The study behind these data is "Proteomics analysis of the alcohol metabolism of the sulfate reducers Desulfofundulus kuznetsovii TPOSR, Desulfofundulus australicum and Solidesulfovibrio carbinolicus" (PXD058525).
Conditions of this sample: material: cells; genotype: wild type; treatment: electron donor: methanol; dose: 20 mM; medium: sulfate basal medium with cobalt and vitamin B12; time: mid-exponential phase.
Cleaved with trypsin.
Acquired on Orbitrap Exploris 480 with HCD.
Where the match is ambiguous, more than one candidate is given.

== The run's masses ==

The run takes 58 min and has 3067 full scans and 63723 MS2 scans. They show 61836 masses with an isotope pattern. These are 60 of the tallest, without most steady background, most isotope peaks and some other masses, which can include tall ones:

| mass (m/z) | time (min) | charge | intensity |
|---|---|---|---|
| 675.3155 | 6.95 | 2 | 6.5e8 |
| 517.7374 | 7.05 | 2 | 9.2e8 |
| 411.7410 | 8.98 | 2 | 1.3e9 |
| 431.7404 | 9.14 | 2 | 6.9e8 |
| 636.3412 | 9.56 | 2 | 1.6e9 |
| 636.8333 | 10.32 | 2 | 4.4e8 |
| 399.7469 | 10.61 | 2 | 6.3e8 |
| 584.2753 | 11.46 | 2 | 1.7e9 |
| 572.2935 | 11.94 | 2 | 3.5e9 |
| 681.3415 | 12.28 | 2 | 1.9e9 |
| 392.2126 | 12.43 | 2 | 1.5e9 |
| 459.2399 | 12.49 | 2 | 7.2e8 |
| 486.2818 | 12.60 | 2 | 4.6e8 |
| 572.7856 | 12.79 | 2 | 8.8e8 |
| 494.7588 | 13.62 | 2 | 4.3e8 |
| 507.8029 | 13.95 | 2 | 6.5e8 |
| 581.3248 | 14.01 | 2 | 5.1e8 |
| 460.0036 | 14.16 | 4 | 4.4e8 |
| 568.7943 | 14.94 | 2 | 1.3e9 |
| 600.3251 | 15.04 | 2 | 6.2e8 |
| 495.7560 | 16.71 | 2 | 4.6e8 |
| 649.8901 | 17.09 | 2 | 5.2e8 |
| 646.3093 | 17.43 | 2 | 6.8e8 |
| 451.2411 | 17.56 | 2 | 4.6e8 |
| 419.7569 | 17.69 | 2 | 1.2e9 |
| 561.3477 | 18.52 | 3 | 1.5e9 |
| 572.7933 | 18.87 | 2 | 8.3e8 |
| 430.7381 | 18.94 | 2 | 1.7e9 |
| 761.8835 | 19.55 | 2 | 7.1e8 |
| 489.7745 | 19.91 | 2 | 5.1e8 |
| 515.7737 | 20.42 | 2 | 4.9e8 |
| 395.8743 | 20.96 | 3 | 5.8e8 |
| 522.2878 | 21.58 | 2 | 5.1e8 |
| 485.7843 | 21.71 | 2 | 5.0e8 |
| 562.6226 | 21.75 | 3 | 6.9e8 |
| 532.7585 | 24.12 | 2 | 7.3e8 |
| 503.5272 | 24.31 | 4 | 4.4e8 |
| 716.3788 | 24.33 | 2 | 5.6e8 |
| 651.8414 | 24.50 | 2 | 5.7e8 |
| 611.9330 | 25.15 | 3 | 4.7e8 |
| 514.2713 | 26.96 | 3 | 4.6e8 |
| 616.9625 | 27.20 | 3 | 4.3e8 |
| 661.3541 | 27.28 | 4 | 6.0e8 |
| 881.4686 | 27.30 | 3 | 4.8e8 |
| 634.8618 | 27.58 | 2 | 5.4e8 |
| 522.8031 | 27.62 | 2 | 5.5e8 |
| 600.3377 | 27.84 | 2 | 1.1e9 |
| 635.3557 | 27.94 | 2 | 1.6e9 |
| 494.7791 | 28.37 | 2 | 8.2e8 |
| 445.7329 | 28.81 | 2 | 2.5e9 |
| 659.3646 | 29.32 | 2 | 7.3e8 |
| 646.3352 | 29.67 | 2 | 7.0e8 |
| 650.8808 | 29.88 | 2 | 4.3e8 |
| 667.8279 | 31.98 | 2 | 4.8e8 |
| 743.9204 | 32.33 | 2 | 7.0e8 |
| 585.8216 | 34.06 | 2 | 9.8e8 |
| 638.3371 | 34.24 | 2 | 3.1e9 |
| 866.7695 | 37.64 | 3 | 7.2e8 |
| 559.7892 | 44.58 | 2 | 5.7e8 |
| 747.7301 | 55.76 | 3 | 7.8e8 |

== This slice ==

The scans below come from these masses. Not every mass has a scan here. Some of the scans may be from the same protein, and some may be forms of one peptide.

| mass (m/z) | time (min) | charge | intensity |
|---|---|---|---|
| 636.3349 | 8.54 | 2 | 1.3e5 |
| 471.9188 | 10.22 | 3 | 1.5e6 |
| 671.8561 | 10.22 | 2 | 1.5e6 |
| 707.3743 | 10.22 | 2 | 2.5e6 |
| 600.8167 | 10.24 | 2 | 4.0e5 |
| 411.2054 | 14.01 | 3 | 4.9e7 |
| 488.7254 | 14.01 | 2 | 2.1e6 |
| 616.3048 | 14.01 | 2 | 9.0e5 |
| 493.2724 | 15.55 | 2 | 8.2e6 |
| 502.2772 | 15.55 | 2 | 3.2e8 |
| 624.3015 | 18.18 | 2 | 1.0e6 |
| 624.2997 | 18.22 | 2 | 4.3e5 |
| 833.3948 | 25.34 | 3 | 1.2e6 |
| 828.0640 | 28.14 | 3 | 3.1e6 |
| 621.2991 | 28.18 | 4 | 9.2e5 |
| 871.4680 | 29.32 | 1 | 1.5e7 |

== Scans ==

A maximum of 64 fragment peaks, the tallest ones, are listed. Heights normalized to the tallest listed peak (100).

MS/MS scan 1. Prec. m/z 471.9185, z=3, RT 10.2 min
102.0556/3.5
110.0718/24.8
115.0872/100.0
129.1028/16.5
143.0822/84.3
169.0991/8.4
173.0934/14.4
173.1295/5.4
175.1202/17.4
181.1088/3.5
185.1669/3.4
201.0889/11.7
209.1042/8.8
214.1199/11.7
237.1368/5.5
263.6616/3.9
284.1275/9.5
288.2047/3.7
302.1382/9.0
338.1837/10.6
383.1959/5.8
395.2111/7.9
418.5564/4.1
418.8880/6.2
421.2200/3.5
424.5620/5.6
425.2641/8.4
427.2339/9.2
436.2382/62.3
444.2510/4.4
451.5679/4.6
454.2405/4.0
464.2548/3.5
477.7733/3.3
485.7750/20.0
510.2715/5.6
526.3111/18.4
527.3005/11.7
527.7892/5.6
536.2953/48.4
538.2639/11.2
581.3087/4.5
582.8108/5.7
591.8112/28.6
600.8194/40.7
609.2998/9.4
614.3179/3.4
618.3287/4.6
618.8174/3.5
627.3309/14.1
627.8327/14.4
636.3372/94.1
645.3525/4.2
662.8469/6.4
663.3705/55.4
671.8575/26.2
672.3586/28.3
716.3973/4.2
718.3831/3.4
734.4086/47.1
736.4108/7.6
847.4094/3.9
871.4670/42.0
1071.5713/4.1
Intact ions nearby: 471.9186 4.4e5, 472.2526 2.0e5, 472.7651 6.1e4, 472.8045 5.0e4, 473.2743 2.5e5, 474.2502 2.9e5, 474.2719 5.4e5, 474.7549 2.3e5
ID: AAAETVHAHTHLR
Posterior probability: 99%
Matched peaks: 175.1202 y1, 288.2047 y2, 425.2641 y3, 526.3111 y4, 263.6616 y4^2, 663.3705 y5, 734.4086 y6, 871.4670 y7, 436.2382 y7^2, 485.7750 y8^2, 536.2953 y9^2, 600.8194 y10^2, 636.3372 y11^2, 424.5620 y11^3, 671.8575 y12^2, 143.0822 b2, 214.1199 b3, 716.3973 y6-H2O, 427.2339 y7-H2O^2, 527.7892 y9-NH3^2, 591.8112 y10-H2O^2, 627.3309 y11-H2O^2, 662.8469 y12-H2O^2, 115.0872 a2, 173.0934 internal AE-CO, 181.1088 internal HA-CO, 201.0889 internal AE, 209.1042 internal HA, 237.1368 internal VH, 284.1275 internal AET-H2O, 302.1382 internal AET, 338.1837 internal TVH, 102.0556 Imm-E, 110.0718 Imm-H, 627.8327 y11-H2O^2 iso1, 672.3586 y12^2 iso1

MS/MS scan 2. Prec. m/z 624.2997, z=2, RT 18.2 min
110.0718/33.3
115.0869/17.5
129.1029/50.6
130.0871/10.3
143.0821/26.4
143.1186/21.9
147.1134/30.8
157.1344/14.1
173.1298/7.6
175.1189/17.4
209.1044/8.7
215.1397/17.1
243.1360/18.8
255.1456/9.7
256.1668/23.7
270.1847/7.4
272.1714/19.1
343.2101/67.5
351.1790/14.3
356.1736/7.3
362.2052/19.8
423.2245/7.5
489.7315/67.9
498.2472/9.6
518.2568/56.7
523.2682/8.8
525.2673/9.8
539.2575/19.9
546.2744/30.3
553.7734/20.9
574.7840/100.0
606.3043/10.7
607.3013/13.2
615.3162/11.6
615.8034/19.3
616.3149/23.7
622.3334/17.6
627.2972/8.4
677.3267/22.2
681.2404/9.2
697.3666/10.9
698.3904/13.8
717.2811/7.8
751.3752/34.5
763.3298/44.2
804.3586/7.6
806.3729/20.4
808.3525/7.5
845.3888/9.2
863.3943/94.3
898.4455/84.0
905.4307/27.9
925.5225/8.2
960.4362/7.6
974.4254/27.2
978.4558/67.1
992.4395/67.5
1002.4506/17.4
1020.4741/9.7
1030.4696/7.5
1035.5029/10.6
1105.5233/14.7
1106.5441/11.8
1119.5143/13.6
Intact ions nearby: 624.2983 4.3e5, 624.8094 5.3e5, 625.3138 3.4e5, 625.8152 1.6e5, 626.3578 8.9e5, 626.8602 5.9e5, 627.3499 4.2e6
ID: AAIEGETH(ox)EFK
Posterior probability: 75%
Matched peaks: 147.1134 y1, 423.2245 y3, 677.3267 y5, 806.3729 y6, 863.3943 y7, 992.4395 y8, 1105.5233 y9, 143.0821 b2, 256.1668 b3, 129.1029 y1-H2O, 130.0871 y1-NH3, 845.3888 y7-H2O, 974.4254 y8-H2O, 115.0869 a2, 110.0718 Imm-H

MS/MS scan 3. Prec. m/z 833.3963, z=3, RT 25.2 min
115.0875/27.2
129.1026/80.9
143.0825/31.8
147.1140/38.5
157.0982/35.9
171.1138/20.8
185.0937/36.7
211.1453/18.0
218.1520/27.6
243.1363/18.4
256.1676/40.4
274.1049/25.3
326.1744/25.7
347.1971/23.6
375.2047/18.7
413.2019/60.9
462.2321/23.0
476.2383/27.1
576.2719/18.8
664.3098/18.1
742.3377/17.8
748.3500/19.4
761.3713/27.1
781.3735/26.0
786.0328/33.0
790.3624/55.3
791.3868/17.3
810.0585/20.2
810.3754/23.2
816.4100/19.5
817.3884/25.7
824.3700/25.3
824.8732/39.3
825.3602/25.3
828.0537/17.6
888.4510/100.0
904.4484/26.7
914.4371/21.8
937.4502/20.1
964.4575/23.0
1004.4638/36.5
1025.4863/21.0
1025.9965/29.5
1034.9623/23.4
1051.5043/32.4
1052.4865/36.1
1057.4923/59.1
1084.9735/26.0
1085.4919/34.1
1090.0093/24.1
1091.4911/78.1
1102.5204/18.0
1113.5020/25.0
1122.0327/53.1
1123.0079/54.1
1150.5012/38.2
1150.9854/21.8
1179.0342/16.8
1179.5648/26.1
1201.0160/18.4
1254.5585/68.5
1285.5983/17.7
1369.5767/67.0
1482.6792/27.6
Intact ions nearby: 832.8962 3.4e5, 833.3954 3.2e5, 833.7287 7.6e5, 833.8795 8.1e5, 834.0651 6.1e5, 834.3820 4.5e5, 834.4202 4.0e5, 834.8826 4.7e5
ID: AAIEGETHEFKSM(ox)YPAMIEEAK
Posterior probability: 95%
Matched peaks: 147.1140 y1, 218.1520 y2, 347.1971 y3, 476.2383 y4, 888.4510 y8, 1285.5983 y11, 964.4575 y16^2, 1057.4923 y18^2, 143.0825 b2, 256.1676 b3, 1085.4919 b10, 129.1026 y1-H2O, 1025.4863 y18-CH4SO^2, 1113.5020 y19-NH3^2, 115.0875 a2, 1025.9965 y18-CH4SO^2 iso1

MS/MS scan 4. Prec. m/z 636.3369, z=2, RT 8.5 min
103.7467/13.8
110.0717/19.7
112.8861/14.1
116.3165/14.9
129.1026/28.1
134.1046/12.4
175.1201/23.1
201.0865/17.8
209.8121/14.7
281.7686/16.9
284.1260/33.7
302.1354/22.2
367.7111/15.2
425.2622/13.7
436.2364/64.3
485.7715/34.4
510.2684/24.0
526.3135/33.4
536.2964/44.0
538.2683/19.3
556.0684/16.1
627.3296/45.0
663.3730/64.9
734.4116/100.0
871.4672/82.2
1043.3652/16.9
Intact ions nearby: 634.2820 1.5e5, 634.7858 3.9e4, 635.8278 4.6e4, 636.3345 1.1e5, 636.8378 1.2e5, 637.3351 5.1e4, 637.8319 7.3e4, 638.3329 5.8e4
Compared with scan 1, this peptide measures about 142.07 Da lighter. Shared peaks include scan 1's y3, y4, y5, y6, y7, y7^2, y8^2 and y9^2.
ID: AETVHAHTHLR
Posterior probability: 99%
Matched peaks: 175.1201 y1, 425.2622 y3, 526.3135 y4, 663.3730 y5, 734.4116 y6, 367.7111 y6^2, 871.4672 y7, 436.2364 y7^2, 485.7715 y8^2, 536.2964 y9^2, 201.0865 b2, 302.1354 b3, 538.2683 b5, 284.1260 b3-H2O, 510.2684 a5, 627.3296 precursor-H2O^2, 110.0717 Imm-H

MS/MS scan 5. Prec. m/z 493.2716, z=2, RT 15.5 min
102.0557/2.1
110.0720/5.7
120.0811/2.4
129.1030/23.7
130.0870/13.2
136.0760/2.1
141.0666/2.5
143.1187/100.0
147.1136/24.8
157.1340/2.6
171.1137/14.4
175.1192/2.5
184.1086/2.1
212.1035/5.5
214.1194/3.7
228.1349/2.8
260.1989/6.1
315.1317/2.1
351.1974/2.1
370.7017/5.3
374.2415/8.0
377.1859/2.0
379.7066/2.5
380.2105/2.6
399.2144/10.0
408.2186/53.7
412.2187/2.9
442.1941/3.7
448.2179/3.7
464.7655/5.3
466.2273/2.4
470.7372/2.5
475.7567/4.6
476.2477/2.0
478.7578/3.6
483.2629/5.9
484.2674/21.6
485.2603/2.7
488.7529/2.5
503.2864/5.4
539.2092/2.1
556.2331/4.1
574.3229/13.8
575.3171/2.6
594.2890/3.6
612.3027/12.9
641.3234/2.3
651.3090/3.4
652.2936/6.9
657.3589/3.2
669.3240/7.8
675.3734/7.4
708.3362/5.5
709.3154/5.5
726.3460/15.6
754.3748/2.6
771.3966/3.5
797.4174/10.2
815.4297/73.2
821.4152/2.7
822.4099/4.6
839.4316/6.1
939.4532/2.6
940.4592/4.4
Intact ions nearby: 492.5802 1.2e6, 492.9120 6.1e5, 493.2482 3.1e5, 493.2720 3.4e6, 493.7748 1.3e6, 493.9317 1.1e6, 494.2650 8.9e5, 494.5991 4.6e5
ID: GIGT(-h2o)TAENLK
Posterior probability: 85%
Matched peaks: 147.1136 y1, 260.1989 y2, 374.2415 y3, 503.2864 y4, 574.3229 y5, 675.3734 y6, 379.7066 y7^2, 815.4297 y8, 408.2186 y8^2, 464.7655 y9^2, 171.1137 b2, 228.1349 b3, 412.2187 b5, 483.2629 b6, 612.3027 b7, 726.3460 b8, 839.4316 b9, 129.1030 y1-H2O, 130.0870 y1-NH3, 657.3589 y6-H2O, 370.7017 y7-H2O^2, 797.4174 y8-H2O, 399.2144 y8-H2O^2, 594.2890 b7-H2O, 708.3362 b8-H2O, 709.3154 b8-NH3, 821.4152 b9-H2O, 822.4099 b9-NH3, 143.1187 a2, 484.2674 precursor-H2O^2, 141.0666 internal GT(-h2o), 315.1317 internal AEN, 102.0557 Imm-E

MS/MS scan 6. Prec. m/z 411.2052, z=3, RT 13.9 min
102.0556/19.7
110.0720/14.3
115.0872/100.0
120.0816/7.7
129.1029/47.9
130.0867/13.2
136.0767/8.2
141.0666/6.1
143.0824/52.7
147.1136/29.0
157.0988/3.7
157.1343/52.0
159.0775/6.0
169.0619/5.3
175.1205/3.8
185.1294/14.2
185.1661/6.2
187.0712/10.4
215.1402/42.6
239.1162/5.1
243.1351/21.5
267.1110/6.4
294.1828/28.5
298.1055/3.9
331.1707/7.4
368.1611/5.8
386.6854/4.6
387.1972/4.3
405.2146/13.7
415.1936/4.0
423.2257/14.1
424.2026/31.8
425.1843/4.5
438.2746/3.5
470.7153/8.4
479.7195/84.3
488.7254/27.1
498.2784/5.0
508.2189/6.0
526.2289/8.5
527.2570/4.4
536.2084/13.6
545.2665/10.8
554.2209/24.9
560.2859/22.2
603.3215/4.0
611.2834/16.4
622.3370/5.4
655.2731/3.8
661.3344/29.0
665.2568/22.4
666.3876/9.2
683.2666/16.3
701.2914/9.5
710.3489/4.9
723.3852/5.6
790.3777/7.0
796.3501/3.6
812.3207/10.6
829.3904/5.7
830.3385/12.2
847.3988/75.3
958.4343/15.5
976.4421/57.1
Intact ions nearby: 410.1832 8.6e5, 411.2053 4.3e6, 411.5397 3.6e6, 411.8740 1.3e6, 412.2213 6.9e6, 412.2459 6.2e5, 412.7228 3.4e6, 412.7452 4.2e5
Against scan 3, this peptide measures about 1266.57 Da lighter. The peaks in common include scan 3's b2 and y1. Shifted by that mass, divided by the ion's charge: scan 3's y16^2 to 331.1707 (y5^2 here), y18^2 to 424.2026 (y7^2 here).
ID: AAIEGETHEFK
Posterior probability: 99%
Matched peaks: 147.1136 y1, 294.1828 y2, 423.2257 y3, 560.2859 y4, 661.3344 y5, 331.1707 y5^2, 790.3777 y6, 847.3988 y7, 424.2026 y7^2, 976.4421 y8, 488.7254 y8^2, 545.2665 y9^2, 143.0824 b2, 129.1029 y1-H2O, 130.0867 y1-NH3, 405.2146 y3-H2O, 386.6854 y6-H2O^2, 829.3904 y7-H2O, 415.1936 y7-H2O^2, 958.4343 y8-H2O, 479.7195 y8-H2O^2, 115.0872 a2, 157.1343 internal AI-CO, 159.0775 internal EG-CO, 169.0619 internal EG-H2O, 185.1294 internal AI, 187.0712 internal EG, 215.1402 internal IE-CO, 239.1162 internal TH, 243.1351 internal IE, 267.1110 internal HE, 368.1611 internal ETH, 102.0556 Imm-E, 110.0720 Imm-H, 120.0816 Imm-F

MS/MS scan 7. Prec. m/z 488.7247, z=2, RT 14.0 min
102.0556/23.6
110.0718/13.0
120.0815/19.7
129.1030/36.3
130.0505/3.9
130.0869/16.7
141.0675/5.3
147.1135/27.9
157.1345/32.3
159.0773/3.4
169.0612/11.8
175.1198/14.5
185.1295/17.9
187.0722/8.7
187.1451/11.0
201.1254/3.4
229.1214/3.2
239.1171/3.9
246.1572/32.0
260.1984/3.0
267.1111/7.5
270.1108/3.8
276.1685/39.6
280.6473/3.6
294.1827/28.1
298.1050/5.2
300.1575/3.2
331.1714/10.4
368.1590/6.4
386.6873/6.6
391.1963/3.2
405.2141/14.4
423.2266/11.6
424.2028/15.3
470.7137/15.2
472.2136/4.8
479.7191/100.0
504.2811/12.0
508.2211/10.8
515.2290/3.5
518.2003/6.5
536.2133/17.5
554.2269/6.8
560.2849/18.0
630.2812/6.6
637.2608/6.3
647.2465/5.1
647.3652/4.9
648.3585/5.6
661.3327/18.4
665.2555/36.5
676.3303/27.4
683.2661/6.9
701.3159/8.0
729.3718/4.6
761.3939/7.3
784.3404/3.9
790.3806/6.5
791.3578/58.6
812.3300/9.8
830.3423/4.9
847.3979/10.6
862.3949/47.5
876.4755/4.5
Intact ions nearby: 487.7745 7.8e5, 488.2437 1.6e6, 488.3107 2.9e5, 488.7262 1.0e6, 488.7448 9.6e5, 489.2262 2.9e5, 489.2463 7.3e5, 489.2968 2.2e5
Compared with scan 6, this peptide measures about 255.16 Da lighter. The two peak together, so the shorter may have broken off the longer in the ion source. Recurring here: scan 6's y2, y3, y4, y5, y5^2, y6, y7 and y7^2.
ID: EGETHEFK
Posterior probability: 99%
Matched peaks: 147.1135 y1, 294.1827 y2, 423.2266 y3, 560.2849 y4, 280.6473 y4^2, 661.3327 y5, 331.1714 y5^2, 790.3806 y6, 847.3979 y7, 424.2028 y7^2, 187.0722 b2, 554.2269 b5, 683.2661 b6, 830.3423 b7, 129.1030 y1-H2O, 130.0869 y1-NH3, 405.2141 y3-H2O, 386.6873 y6-H2O^2, 169.0612 b2-H2O, 298.1050 b3-H2O, 536.2133 b5-H2O, 665.2555 b6-H2O, 812.3300 b7-H2O, 102.0556 a1, 159.0773 a2, 479.7191 precursor-H2O^2, 239.1171 internal TH, 267.1111 internal HE, 368.1590 internal ETH, 515.2290 internal THEF, 110.0718 Imm-H, 120.0815 Imm-F

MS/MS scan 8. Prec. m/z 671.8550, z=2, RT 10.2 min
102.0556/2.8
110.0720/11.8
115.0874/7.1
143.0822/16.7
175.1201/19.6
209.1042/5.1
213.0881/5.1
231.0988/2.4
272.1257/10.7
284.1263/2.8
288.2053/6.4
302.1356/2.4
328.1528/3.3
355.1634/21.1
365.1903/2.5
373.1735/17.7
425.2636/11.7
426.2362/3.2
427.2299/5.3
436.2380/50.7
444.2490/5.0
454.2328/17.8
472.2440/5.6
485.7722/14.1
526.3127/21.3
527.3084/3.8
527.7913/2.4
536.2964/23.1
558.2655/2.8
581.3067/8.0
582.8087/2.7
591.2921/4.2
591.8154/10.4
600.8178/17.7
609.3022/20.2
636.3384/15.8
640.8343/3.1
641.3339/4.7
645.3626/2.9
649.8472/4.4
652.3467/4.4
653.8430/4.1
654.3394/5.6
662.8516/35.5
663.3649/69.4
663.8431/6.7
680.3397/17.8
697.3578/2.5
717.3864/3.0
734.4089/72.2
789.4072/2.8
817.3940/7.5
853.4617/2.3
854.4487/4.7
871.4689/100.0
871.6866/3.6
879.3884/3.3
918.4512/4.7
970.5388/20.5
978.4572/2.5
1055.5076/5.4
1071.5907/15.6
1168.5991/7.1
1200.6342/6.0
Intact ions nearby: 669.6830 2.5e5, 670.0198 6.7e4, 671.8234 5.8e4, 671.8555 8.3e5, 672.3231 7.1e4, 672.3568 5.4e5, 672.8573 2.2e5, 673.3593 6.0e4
Relative to scan 4, this peptide measures about 71.04 Da heavier. Recurring here: scan 4's y1, y3, y4, y6, y7, y7^2, y8^2 and y9^2. Shifted by that mass: scan 4's b2 to 272.1257 (b3 here), b3 to 373.1735 (b4 here), b5 to 609.3022 (b6 here).
ID: AAETVHAHTHLR
Posterior probability: 99%
Matched peaks: 175.1201 y1, 288.2053 y2, 425.2636 y3, 526.3127 y4, 734.4089 y6, 871.4689 y7, 436.2380 y7^2, 970.5388 y8, 485.7722 y8^2, 1071.5907 y9, 536.2964 y9^2, 1200.6342 y10, 600.8178 y10^2, 636.3384 y11^2, 143.0822 b2, 272.1257 b3, 373.1735 b4, 472.2440 b5, 609.3022 b6, 680.3397 b7, 817.3940 b8, 918.4512 b9, 1055.5076 b10, 1168.5991 b11, 645.3626 y5-H2O, 717.3864 y6-NH3, 853.4617 y7-H2O, 854.4487 y7-NH3, 427.2299 y7-H2O^2, 591.8154 y10-H2O^2, 355.1634 b4-H2O, 454.2328 b5-H2O, 591.2921 b6-H2O, 115.0874 a2, 444.2490 a5, 581.3067 a6, 652.3467 a7, 789.4072 a8, 662.8516 precursor-H2O^2, 209.1042 internal HA, 213.0881 internal ET-H2O, 231.0988 internal ET, 284.1263 internal AET-H2O, 302.1356 internal AET, 102.0556 Imm-E, 110.0720 Imm-H

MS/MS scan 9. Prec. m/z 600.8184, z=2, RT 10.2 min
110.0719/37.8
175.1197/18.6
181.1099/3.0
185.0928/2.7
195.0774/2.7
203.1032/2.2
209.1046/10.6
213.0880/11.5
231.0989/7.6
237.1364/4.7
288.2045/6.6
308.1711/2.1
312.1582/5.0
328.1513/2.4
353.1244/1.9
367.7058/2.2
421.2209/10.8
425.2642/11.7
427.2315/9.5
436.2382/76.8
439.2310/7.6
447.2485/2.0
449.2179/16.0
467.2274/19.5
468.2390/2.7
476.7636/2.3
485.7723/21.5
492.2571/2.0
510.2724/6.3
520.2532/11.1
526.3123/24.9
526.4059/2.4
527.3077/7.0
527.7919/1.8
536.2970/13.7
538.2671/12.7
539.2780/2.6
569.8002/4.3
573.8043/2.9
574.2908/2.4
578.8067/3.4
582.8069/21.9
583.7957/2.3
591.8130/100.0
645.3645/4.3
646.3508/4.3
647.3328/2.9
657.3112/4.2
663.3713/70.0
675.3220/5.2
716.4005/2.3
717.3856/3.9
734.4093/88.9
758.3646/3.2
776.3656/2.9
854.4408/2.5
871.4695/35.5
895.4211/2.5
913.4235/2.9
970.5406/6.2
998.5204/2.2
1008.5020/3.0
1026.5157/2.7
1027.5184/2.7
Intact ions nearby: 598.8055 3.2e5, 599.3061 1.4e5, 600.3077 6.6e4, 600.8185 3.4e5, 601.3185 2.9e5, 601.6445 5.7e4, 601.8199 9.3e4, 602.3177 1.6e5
Compared with scan 4, this peptide measures about 71.04 Da lighter. Shared peaks include that scan's y4, y5, y6, y6^2, y7, y7^2, y8^2 and y9^2. Shifted by that mass: that scan's b3 to 231.0989 (b2 here), b5 to 467.2274 (b4 here).
ID: ETVHAHTHLR
Posterior probability: 99%
Matched peaks: 175.1197 y1, 288.2045 y2, 425.2642 y3, 526.3123 y4, 663.3713 y5, 734.4093 y6, 367.7058 y6^2, 871.4695 y7, 436.2382 y7^2, 970.5406 y8, 485.7723 y8^2, 536.2970 y9^2, 231.0989 b2, 467.2274 b4, 538.2671 b5, 675.3220 b6, 776.3656 b7, 913.4235 b8, 1026.5157 b9, 645.3645 y5-H2O, 646.3508 y5-NH3, 716.4005 y6-H2O, 717.3856 y6-NH3, 854.4408 y7-NH3, 427.2315 y7-H2O^2, 476.7636 y8-H2O^2, 213.0880 b2-H2O, 312.1582 b3-H2O, 449.2179 b4-H2O, 520.2532 b5-H2O, 657.3112 b6-H2O, 758.3646 b7-H2O, 895.4211 b8-H2O, 1008.5020 b9-H2O, 203.1032 a2, 439.2310 a4, 510.2724 a5, 647.3328 a6, 998.5204 a9, 591.8130 precursor-H2O^2, 181.1099 internal HA-CO, 209.1046 internal HA, 237.1364 internal VH, 308.1711 internal VHA, 110.0719 Imm-H, 1027.5184 b9 iso1

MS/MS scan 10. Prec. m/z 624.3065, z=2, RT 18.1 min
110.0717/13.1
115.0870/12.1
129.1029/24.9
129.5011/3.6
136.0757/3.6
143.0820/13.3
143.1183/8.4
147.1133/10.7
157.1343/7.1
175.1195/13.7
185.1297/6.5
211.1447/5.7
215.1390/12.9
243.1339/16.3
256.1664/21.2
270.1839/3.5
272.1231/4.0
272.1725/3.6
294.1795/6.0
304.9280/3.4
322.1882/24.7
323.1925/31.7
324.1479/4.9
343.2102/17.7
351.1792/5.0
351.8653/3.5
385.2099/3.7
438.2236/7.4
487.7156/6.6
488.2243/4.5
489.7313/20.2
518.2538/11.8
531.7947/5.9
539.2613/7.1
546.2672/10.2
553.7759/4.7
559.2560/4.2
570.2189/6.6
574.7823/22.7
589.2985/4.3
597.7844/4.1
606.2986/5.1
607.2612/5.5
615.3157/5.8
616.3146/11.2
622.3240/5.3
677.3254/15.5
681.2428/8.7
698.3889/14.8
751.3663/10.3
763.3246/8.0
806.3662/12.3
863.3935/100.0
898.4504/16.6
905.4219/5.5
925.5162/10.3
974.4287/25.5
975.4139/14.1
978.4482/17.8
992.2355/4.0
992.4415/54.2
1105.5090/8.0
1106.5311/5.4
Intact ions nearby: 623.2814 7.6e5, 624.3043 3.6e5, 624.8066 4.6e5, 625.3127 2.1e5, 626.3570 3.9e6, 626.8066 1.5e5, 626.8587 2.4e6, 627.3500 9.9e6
Relative to scan 6, this peptide measures about 16.00 Da heavier. Recurring here: that scan's b2, y1 and y2. Shifted by that mass: that scan's y5 to 677.3254, y6 to 806.3662, y7 to 863.3935, y8 to 992.4415.
ID: AAIEGETH(ox)EFK
Posterior probability: 70%
Matched peaks: 147.1133 y1, 294.1795 y2, 677.3254 y5, 806.3662 y6, 863.3935 y7, 992.4415 y8, 1105.5090 y9, 143.0820 b2, 256.1664 b3, 385.2099 b4, 129.1029 y1-H2O, 559.2560 y4-NH3, 974.4287 y8-H2O, 975.4139 y8-NH3, 487.7156 y8-H2O^2, 115.0870 a2, 157.1343 internal AI-CO, 185.1297 internal AI, 215.1390 internal IE-CO, 243.1339 internal IE, 110.0717 Imm-H

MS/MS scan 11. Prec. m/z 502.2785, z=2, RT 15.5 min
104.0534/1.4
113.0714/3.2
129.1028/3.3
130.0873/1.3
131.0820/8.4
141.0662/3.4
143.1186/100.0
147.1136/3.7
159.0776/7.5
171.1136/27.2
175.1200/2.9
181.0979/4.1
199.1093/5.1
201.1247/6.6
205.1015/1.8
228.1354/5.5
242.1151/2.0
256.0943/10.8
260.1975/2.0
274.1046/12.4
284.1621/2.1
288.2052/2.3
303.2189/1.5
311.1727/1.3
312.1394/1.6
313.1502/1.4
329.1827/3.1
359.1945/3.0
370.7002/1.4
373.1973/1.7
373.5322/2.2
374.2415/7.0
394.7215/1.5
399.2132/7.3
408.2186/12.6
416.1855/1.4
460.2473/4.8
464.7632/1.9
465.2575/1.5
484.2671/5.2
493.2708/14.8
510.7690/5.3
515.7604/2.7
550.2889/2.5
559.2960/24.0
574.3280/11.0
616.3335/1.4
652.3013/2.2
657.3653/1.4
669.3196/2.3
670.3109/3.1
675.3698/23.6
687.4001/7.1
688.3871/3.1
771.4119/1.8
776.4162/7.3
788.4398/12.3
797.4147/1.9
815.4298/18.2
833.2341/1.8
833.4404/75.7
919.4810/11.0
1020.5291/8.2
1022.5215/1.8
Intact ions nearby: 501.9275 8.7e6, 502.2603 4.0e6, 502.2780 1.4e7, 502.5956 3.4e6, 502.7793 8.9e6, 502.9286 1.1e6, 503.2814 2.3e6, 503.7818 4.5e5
Compared with scan 5, the neutral mass is about 18.01 Da heavier. The peaks in common include that scan's b2, b3, y1, y2, y3, y5 and y6. Shifted by that mass: scan 5's y8 to 833.4404.
ID: GIGTTAENLK
Posterior probability: 99%
Matched peaks: 147.1136 y1, 260.1975 y2, 374.2415 y3, 574.3280 y5, 675.3698 y6, 776.4162 y7, 833.4404 y8, 171.1136 b2, 228.1354 b3, 329.1827 b4, 129.1028 y1-H2O, 130.0873 y1-NH3, 657.3653 y6-H2O, 815.4298 y8-H2O, 408.2186 y8-H2O^2, 464.7632 y9-H2O^2, 465.2575 y9-NH3^2, 311.1727 b4-H2O, 143.1186 a2, 493.2708 precursor-H2O^2, 131.0820 internal GT-CO, 141.0662 internal GT-H2O, 159.0776 internal GT

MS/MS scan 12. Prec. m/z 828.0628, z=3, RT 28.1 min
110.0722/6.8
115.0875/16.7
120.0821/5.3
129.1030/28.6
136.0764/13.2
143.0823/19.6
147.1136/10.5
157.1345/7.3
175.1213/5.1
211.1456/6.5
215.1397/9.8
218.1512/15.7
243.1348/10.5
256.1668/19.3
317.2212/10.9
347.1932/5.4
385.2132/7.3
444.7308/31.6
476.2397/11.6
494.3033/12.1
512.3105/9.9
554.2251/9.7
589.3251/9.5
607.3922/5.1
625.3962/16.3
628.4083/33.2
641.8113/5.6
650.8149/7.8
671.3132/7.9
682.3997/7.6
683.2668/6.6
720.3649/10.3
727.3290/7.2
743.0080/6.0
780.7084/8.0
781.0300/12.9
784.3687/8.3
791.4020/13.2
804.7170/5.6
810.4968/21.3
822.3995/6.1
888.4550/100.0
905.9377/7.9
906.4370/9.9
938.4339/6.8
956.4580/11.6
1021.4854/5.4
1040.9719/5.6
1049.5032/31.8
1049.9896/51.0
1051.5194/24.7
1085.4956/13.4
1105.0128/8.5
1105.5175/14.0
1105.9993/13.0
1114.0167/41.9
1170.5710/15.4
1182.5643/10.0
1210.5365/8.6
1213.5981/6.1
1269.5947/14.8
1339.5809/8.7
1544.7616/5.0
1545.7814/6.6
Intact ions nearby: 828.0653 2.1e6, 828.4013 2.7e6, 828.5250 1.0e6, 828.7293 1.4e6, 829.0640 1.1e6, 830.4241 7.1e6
Relative to scan 3, this peptide measures about 16.00 Da lighter. Shared peaks include scan 3's b2, b3, b10, y1, y2, y3, y4 and y8. Moved by the same mass, divided by the ion's charge: scan 3's y11 to 1269.5947, y16^2 to 956.4580, y18^2 to 1049.5032.
ID: AAIEGETHEFKSMYPAMIEEAK
Posterior probability: 99%
Matched peaks: 147.1136 y1, 218.1512 y2, 347.1932 y3, 476.2397 y4, 589.3251 y5, 720.3649 y6, 791.4020 y7, 888.4550 y8, 444.7308 y8^2, 1051.5194 y9, 1182.5643 y10, 1269.5947 y11, 1544.7616 y13, 905.9377 y15^2, 956.4580 y16^2, 1049.5032 y18^2, 1114.0167 y19^2, 743.0080 y19^3, 1170.5710 y20^2, 780.7084 y20^3, 143.0823 b2, 256.1668 b3, 385.2132 b4, 938.4339 b9, 1085.4956 b10, 1213.5981 b11, 650.8149 b12^2, 129.1030 y1-H2O, 1040.9719 y18-NH3^2, 1105.0128 y19-H2O^2, 641.8113 b12-H2O^2, 115.0875 a2, 822.3995 precursor-NH3^3, 215.1397 internal IE-CO, 243.1348 internal IE, 671.3132 internal PAMIEE, 110.0722 Imm-H, 120.0821 Imm-F, 136.0764 Imm-Y, 906.4370 y15^2 iso1, 1105.5175 y19-H2O^2 iso1

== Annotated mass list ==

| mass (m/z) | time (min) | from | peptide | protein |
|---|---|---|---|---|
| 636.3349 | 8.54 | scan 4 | AETVHAHTHLR | Rubrerythrin (A0A4P6HKD0) |
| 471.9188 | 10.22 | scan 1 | AAAETVHAHTHLR | Rubrerythrin (A0A4P6HKD0) |
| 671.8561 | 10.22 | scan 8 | AAETVHAHTHLR | Rubrerythrin (A0A4P6HKD0) |
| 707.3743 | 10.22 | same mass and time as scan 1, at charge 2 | AAAETVHAHTHLR | Rubrerythrin (A0A4P6HKD0) |
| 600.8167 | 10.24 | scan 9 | ETVHAHTHLR | Rubrerythrin (A0A4P6HKD0) |
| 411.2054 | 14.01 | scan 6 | AAIEGETHEFK | Rubrerythrin (A0A4P6HKD0) |
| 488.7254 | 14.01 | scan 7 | EGETHEFK | Rubrerythrin (A0A4P6HKD0) |
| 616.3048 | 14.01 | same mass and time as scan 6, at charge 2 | AAIEGETHEFK | Rubrerythrin (A0A4P6HKD0) |
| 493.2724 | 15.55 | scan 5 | GIGT(-h2o)TAENLK | Rubrerythrin (A0A4P6HKD0) |
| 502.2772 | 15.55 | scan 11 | GIGTTAENLK | Rubrerythrin (A0A4P6HKD0) |
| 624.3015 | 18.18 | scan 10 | AAIEGETH(ox)EFK (uncertain) | Rubrerythrin (A0A4P6HKD0), if the peptide is right |
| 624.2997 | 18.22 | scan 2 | AAIEGETH(ox)EFK (uncertain) | Rubrerythrin (A0A4P6HKD0), if the peptide is right |
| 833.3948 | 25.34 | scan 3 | AAIEGETHEFKSM(ox)YPAMIEEAK | Rubrerythrin (A0A4P6HKD0) |
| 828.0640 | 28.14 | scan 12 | AAIEGETHEFKSMYPAMIEEAK | Rubrerythrin (A0A4P6HKD0) |
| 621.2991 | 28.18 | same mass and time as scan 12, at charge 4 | AAIEGETHEFKSMYPAMIEEAK | Rubrerythrin (A0A4P6HKD0) |
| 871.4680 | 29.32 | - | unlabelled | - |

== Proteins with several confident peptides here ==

- Scans 1, 3, 4, 5, 6, 7, 8, 9, 11 and 12: 8 peptides of Rubrerythrin (C3Y92_09105, A0A4P6HKD0, Solidesulfovibrio carbinolicus). These scans cover residues 45-57 and 61-92 of its 164 residues. Scans 2 and 10 may belong here too.